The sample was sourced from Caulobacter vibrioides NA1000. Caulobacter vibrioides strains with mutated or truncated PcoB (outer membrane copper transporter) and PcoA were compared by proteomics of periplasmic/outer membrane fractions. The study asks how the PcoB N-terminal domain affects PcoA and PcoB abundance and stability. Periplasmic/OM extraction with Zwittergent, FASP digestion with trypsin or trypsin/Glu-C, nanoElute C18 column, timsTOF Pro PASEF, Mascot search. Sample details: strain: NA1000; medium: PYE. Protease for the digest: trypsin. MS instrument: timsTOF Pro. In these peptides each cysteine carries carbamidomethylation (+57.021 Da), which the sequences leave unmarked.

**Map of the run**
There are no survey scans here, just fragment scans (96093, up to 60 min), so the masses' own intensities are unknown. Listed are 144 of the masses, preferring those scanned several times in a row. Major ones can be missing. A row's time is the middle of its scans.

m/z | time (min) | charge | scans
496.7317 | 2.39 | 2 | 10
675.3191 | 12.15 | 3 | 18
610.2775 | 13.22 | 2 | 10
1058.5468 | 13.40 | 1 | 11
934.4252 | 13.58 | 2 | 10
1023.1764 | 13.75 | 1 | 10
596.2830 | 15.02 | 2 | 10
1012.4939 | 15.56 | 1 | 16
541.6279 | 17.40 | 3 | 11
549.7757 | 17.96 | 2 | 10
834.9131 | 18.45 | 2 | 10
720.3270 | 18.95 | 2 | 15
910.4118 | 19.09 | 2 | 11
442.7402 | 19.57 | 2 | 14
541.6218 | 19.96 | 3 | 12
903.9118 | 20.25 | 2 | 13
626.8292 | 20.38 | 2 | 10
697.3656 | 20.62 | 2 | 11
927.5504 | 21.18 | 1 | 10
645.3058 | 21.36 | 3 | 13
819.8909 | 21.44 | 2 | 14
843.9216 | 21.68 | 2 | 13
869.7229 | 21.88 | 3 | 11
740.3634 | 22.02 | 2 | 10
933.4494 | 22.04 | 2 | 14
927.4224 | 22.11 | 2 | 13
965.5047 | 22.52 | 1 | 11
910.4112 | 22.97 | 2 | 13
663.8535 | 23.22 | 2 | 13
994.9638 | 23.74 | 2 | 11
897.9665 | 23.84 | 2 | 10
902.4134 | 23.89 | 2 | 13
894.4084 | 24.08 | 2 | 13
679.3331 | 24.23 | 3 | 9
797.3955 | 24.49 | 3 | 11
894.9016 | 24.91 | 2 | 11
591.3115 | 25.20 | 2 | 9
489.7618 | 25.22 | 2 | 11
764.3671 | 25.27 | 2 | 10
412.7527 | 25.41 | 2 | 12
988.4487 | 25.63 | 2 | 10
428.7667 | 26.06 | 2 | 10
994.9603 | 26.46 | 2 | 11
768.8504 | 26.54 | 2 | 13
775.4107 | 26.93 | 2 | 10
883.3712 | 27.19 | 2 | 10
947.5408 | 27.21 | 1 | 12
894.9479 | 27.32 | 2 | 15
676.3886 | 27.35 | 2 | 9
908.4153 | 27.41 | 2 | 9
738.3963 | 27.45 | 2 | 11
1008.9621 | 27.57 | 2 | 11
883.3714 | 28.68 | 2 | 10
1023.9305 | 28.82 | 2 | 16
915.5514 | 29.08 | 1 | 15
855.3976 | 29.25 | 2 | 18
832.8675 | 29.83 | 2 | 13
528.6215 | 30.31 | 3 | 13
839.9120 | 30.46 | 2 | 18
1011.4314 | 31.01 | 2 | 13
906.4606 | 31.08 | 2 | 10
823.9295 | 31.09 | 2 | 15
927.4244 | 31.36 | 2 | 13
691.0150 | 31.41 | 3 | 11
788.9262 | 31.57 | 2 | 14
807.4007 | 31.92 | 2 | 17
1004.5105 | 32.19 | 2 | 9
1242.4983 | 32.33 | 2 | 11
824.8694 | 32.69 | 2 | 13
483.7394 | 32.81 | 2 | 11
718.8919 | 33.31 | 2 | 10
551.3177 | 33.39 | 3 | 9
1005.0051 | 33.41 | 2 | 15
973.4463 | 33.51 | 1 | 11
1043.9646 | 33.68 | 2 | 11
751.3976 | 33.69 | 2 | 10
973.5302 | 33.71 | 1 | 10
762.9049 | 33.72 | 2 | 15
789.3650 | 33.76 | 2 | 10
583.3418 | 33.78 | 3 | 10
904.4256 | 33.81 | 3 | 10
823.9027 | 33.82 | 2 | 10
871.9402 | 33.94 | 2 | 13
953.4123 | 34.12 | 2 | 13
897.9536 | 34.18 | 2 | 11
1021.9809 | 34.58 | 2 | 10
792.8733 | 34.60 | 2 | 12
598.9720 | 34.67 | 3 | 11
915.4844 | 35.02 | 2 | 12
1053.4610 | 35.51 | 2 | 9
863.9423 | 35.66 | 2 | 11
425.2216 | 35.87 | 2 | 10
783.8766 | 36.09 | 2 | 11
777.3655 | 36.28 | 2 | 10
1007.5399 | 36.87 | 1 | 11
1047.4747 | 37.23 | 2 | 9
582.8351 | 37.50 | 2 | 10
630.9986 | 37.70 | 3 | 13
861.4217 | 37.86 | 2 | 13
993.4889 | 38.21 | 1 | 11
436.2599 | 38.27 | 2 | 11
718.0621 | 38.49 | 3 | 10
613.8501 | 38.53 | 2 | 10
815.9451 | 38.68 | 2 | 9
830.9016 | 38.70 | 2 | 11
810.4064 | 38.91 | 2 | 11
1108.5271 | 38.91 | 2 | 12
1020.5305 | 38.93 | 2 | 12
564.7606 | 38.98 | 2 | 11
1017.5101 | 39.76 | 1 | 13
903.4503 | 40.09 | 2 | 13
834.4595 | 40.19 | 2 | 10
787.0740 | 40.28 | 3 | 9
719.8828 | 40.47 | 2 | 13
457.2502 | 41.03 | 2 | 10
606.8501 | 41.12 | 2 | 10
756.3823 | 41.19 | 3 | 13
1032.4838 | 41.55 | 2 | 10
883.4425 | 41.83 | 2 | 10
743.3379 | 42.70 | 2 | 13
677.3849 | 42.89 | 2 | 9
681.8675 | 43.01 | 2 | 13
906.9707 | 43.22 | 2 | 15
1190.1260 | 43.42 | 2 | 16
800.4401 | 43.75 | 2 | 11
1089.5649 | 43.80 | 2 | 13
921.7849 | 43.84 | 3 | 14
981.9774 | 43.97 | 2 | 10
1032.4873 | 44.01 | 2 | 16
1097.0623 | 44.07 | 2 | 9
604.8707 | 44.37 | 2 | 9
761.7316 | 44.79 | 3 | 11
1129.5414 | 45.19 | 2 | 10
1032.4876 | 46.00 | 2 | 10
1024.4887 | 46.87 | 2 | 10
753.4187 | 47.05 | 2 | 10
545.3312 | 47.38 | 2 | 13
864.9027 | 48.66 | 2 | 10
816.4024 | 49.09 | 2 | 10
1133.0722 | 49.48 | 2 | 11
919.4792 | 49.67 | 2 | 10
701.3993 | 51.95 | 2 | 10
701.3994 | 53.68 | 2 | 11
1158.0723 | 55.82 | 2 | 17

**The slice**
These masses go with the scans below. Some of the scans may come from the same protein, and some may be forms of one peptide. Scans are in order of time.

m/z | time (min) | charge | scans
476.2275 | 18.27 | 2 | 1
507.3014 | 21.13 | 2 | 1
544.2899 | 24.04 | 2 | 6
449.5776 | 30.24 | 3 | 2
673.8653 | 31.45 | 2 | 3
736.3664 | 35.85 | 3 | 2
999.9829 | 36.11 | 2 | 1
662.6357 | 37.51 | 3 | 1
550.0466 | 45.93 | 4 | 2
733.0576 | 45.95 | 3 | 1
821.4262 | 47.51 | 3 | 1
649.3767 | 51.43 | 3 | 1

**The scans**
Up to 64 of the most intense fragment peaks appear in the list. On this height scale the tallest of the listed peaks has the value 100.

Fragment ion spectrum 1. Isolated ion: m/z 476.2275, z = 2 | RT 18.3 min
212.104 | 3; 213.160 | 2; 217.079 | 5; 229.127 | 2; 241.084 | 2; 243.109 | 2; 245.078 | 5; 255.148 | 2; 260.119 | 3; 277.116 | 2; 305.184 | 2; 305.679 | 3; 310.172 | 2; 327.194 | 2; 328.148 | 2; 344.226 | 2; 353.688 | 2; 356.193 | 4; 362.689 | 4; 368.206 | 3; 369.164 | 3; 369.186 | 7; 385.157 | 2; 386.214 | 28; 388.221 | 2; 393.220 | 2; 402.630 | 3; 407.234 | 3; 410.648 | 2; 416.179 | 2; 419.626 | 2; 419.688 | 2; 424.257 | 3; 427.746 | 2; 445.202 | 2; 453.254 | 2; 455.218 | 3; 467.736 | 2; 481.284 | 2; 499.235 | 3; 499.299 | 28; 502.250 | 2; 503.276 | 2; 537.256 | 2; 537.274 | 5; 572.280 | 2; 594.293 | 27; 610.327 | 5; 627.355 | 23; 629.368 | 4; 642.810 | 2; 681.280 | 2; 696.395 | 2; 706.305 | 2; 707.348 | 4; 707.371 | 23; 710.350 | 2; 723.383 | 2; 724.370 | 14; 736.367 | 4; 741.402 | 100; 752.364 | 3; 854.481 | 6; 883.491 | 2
Best candidate: DELGMTGTK
Conf.: firm
Marked peaks: 305.18 = y3, 537.27 = y5, 594.29 = y6, 707.37 = y7, 245.08 = b2, 388.22 = y4-H2O, 217.08 = a2

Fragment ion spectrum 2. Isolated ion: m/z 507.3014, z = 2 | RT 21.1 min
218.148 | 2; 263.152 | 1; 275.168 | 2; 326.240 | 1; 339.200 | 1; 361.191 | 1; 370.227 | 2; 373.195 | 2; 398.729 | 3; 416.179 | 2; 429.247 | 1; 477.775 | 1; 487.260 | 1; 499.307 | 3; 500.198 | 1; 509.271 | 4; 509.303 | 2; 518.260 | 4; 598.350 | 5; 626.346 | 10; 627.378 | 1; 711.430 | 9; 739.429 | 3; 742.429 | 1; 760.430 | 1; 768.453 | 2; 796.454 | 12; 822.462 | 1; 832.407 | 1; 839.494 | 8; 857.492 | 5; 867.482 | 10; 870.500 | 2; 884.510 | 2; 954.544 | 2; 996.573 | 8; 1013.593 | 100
Best candidate: RPLMGAIGAK
Conf.: firm
Marked peaks: 218.15 = y2, 275.17 = y3, 760.43 = y8, 857.49 = y9, 429.25 = y9++, 626.35 = b6, 739.43 = b7, 796.45 = b8, 398.73 = b8++, 867.48 = b9, 598.35 = a6, 711.43 = a7, 768.45 = a8, 839.49 = a9, 1013.59 = precursor

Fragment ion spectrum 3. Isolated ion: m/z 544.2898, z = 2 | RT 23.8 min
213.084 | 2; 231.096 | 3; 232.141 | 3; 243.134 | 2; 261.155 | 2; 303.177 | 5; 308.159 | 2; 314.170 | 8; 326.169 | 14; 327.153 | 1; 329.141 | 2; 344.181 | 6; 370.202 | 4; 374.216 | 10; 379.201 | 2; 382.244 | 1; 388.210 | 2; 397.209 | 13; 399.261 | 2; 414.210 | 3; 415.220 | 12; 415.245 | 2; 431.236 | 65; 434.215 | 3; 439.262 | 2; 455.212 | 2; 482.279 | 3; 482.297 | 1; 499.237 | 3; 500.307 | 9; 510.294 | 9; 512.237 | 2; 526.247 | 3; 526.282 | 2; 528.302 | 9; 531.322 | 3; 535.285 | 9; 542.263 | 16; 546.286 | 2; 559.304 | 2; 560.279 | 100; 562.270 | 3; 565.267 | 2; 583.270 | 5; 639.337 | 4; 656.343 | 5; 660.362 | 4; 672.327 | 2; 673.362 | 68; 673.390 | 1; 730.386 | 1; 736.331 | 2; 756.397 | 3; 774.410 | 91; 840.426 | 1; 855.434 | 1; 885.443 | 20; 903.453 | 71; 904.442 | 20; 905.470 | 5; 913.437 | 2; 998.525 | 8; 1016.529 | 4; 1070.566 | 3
Best candidate: ALETLEGAAGR
Conf.: firm
Marked peaks: 232.14 = y2, 303.18 = y3, 374.22 = y4, 431.24 = y5, 560.28 = y6, 673.36 = y7, 774.41 = y8, 903.45 = y9, 1016.53 = y10, 314.17 = b3, 415.22 = b4, 528.30 = b5, 414.21 = y5-NH3, 542.26 = y6-H2O, 756.40 = y8-H2O, 885.44 = y9-H2O, 998.53 = y10-H2O, 397.21 = b4-H2O, 510.29 = b5-H2O, 639.34 = b6-H2O, 500.31 = a5, 535.29 = precursor-H2O++, 231.10 = internal-ET, 243.13 = internal-LE, 326.17 = internal-LET-H2O, 344.18 = internal-LET

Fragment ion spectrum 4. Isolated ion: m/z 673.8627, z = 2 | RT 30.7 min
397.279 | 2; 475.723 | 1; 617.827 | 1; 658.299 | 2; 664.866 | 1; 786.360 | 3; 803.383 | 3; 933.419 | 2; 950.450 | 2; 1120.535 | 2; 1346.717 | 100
Best candidate: LIAVFGAGGDRDR
Conf.: good
Marked peaks: 803.38 = y8, 950.45 = y9, 475.72 = y9++, 1120.54 = y11, 397.28 = b4, 658.30 = y6-NH3, 786.36 = y8-NH3, 933.42 = y9-NH3, 664.87 = precursor-H2O++, 1346.72 = precursor

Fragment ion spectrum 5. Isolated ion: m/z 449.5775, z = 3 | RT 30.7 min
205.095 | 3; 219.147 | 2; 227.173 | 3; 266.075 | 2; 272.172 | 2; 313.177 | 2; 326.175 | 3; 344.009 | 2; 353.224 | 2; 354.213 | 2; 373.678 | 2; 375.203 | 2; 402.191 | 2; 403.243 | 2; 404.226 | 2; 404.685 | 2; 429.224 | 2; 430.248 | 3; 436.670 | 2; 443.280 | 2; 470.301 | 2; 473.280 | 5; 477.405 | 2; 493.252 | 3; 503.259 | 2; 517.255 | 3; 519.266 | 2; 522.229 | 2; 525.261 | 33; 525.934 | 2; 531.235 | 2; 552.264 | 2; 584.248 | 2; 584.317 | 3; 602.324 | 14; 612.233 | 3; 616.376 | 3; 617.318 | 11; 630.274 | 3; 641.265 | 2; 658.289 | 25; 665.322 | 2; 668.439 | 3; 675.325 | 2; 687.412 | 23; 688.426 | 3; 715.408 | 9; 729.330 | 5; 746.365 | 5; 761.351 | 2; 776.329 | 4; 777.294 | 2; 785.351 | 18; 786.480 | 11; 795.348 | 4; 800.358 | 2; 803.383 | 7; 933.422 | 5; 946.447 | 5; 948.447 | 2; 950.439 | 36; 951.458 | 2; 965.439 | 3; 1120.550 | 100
The same neutral mass as scan 4, at another charge and at about the same time. Shared peaks include that scan's y8, y9 and y11.
Best candidate: LIAVFGAGGDRDR
Conf.: firm
Marked peaks: 675.33 = y6, 746.37 = y7, 373.68 = y7++, 803.38 = y8, 402.19 = y8++, 950.44 = y9, 525.26 = y10++, 1120.55 = y11, 617.32 = y12++, 227.17 = b2, 429.22 = y3-NH3, 658.29 = y6-NH3, 729.33 = y7-NH3, 785.35 = y8-H2O, 933.42 = y9-NH3, 552.26 = y11-NH3++, 375.20 = internal-AVFG

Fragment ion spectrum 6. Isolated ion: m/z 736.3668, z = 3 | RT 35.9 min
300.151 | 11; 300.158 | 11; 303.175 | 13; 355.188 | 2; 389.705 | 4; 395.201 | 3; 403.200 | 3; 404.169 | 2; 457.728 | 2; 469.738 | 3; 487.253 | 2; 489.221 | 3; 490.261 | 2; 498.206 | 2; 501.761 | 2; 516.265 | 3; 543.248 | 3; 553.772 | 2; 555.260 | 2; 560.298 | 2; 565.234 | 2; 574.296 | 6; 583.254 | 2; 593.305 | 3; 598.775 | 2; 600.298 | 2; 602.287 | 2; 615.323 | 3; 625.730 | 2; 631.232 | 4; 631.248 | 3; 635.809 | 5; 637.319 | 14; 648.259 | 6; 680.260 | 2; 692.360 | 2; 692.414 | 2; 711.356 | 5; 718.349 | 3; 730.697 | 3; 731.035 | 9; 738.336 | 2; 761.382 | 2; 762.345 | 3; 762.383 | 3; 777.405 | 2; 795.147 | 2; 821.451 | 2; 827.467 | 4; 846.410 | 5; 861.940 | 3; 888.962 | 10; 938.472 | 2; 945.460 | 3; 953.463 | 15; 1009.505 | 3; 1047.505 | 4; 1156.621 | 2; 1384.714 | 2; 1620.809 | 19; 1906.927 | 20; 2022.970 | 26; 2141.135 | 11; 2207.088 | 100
Best candidate: LADMGVTHLALEASSHGVDQR
Conf.: firm
Marked peaks: 303.18 = y2, 574.30 = y5, 711.36 = y6, 543.25 = y10++, 1620.81 = y15, 888.96 = y17++, 2022.97 = y19, 1047.51 = y20++, 300.16 = b3, 938.47 = b9, 469.74 = b9++, 1009.51 = b10, 945.46 = y18-H2O++, 730.70 = precursor-NH3+++, 2207.09 = precursor, 395.20 = internal-GVTH

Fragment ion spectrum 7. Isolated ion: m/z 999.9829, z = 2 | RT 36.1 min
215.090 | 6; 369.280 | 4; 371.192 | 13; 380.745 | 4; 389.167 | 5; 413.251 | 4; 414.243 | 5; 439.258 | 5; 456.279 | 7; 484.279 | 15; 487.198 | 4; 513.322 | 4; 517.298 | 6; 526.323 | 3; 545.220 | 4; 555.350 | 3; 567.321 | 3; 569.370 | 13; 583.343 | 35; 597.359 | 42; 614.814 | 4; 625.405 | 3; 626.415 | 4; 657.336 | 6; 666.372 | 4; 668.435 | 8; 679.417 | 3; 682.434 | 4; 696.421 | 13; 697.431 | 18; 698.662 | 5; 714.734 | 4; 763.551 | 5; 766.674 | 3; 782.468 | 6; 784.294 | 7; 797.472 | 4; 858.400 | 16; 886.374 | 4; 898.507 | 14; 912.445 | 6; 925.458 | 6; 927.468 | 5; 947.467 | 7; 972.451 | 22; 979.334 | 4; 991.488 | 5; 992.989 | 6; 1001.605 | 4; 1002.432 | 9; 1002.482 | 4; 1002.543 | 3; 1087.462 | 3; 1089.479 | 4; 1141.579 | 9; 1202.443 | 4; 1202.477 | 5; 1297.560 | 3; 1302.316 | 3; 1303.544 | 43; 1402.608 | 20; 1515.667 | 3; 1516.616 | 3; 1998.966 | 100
Best candidate: LADIAIVTDDNPRSEDPAS
Conf.: firm
Marked peaks: 389.17 = y4, 858.40 = y8, 972.45 = y9, 1087.46 = y10, 1202.48 = y11, 1303.54 = y12, 1402.61 = y13, 1515.67 = y14, 484.28 = b5, 597.36 = b6, 696.42 = b7, 797.47 = b8, 1141.58 = b11, 947.47 = b18++, 456.28 = a5, 569.37 = a6, 668.44 = a7, 991.49 = precursor-NH3++, 1998.97 = precursor, 371.19 = internal-ADIA

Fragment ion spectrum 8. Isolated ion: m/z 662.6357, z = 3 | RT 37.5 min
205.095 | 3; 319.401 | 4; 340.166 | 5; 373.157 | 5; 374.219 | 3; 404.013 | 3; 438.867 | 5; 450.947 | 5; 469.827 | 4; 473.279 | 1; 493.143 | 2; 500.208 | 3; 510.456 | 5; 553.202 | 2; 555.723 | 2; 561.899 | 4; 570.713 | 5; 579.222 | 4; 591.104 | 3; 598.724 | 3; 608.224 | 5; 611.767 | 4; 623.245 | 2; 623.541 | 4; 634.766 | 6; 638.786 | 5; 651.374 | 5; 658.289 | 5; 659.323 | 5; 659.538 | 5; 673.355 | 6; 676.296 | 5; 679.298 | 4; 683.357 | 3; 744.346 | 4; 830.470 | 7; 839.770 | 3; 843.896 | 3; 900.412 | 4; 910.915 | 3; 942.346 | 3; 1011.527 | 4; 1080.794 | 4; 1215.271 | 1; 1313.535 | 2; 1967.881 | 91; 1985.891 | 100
Best candidate: unknown

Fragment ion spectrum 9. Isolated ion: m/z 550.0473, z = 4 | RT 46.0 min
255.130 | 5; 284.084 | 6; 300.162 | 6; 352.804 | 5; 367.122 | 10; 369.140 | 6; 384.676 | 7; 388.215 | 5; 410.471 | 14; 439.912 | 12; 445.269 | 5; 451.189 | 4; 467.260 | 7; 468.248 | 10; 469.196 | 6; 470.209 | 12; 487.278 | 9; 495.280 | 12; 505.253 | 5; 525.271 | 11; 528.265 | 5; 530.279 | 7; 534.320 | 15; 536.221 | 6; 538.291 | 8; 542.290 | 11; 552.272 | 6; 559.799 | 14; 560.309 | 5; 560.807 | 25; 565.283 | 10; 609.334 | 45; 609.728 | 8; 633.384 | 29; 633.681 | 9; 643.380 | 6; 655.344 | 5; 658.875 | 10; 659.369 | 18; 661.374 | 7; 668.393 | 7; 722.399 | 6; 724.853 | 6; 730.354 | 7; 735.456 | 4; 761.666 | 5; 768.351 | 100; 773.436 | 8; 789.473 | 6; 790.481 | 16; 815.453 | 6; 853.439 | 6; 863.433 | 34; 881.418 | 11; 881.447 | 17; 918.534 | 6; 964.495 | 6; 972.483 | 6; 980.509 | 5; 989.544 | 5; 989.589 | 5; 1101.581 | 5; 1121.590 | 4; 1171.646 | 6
Best candidate: TPTPAGQDLVVEAEGVVHHLK
Conf.: firm
Marked peaks: 534.32 = y4, 633.38 = y5, 789.47 = y7, 989.54 = y9, 495.28 = y9++, 559.80 = y10++, 609.33 = y11++, 658.88 = y12++, 468.25 = b5, 525.27 = b6, 768.35 = b8, 881.45 = b9, 980.51 = b10, 1101.58 = y10-NH3, 863.43 = b9-H2O, 853.44 = a9, 487.28 = internal-VHHL

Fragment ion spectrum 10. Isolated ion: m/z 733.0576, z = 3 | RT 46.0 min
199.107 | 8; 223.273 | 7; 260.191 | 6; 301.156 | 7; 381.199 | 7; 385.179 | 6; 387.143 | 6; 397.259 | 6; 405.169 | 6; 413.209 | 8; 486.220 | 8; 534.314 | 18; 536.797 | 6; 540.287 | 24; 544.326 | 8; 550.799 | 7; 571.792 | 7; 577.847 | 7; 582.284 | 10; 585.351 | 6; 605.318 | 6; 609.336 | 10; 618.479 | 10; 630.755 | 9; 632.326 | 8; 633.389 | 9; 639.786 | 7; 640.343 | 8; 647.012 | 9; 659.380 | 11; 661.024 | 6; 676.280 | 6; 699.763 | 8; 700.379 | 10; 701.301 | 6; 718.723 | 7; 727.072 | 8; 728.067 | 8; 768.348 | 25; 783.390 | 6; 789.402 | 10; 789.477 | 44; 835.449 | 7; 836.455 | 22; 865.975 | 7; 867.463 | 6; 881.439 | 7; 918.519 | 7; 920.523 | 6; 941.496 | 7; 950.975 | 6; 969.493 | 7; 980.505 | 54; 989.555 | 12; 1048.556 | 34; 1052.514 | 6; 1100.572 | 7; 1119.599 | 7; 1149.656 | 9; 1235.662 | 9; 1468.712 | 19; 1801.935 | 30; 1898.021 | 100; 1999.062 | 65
Same neutral mass as scan 9, in a different charge state and at about the same time. Recurring here: that scan's b8, b9, b10, y4, y5, y7, y9 and y11++.
Best candidate: TPTPAGQDLVVEAEGVVHHLK
Conf.: firm
Marked peaks: 397.26 = y3, 534.31 = y4, 633.39 = y5, 789.48 = y7, 918.52 = y8, 989.56 = y9, 609.34 = y11++, 1898.02 = y18, 1999.06 = y19, 1048.56 = y20++, 199.11 = b2, 768.35 = b8, 881.44 = b9, 980.51 = b10, 969.49 = b19++, 550.80 = y10-H2O++

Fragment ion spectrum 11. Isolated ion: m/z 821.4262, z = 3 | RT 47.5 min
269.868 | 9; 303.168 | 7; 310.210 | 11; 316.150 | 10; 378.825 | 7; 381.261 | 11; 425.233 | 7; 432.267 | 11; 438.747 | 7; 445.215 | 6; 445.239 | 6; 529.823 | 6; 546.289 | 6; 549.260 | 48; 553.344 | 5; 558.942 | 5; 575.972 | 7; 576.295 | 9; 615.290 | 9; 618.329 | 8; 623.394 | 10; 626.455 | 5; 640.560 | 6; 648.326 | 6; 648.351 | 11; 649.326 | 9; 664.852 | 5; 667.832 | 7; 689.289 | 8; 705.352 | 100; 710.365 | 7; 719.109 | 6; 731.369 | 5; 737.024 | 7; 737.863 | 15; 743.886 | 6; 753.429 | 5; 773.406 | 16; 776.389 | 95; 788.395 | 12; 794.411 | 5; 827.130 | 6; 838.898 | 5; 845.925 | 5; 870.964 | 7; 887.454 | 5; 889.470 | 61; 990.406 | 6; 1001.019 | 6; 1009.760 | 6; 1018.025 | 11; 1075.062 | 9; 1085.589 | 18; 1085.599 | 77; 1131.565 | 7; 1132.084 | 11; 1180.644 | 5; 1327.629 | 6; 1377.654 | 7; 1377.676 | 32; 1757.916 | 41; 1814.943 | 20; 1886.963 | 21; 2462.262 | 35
Best candidate: LSDLFNRPFATDPVIAGVTADSR
Conf.: good
Marked peaks: 549.26 = y5, 648.33 = y6, 705.35 = y7, 776.39 = y8, 889.47 = y9, 445.24 = y9++, 1085.60 = y11, 1886.96 = y18, 1131.57 = y21++, 316.15 = b3, 576.30 = b5, 1377.68 = b12, 737.86 = b13++, 1757.92 = b16, 1814.94 = b17, 2462.26 = precursor, 310.21 = internal-PVI

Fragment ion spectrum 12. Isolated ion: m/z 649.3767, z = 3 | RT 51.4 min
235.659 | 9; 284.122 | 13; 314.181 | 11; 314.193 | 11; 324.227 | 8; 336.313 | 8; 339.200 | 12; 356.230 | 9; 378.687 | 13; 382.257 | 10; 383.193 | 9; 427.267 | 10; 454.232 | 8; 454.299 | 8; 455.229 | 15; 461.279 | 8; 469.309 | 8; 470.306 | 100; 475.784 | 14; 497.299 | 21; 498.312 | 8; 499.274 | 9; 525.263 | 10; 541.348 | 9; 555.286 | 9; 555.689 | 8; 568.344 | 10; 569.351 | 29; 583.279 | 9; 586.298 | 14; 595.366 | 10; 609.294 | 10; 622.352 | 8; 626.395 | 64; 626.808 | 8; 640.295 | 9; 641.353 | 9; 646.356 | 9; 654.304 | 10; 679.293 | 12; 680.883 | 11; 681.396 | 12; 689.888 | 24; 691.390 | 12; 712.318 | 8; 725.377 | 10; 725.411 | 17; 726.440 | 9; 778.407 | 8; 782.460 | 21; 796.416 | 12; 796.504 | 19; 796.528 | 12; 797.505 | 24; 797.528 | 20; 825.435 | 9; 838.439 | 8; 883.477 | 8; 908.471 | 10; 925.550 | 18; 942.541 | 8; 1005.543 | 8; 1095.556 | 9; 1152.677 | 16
Best candidate: GAAAILAPEGGLEGLGVPVVR
Conf.: good
Marked peaks: 470.31 = y4, 235.66 = y4++, 626.40 = y6, 796.50 = y8, 925.55 = y9, 1152.68 = y12, 641.35 = y13++, 689.89 = y14++, 725.41 = y15++, 497.30 = b6, 568.34 = b7, 908.47 = b11, 356.23 = y3-NH3, 680.88 = y14-H2O++, 284.12 = internal-PEG, 454.23 = internal-PEGGL

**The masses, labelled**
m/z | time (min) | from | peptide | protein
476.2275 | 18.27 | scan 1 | DELGMTGTK | Aerobic-type carbon monoxide dehydrogenase, small subunit CoxS (A0A0H3C536)
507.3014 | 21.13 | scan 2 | RPLMGAIGAK | murE
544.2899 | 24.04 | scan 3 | ALETLEGAAGR | murE
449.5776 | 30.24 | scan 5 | LIAVFGAGGDRDR | murE
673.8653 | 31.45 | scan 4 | LIAVFGAGGDRDR | murE
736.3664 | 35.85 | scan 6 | LADMGVTHLALEASSHGVDQR | murE
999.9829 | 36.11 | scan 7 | LADIAIVTDDNPRSEDPAS | murE
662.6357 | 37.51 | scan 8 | unknown | -
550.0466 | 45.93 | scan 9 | TPTPAGQDLVVEAEGVVHHLK | murE
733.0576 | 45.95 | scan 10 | TPTPAGQDLVVEAEGVVHHLK | murE
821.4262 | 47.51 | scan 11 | LSDLFNRPFATDPVIAGVTADSR | murE
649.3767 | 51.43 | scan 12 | GAAAILAPEGGLEGLGVPVVR | murE

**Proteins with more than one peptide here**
- Scans 2, 3, 4, 5, 6, 7, 9, 10, 11 and 12: 8 peptides of UDP-N-acetylmuramoyl-L-alanyl-D-glutamate--2,6-diaminopimelate ligase (murE, Q9A595). These scans cover residues 5-27, 56-76, 166-186, 272-292, 324-334, 373-385 and 388-416 of its 486 residues.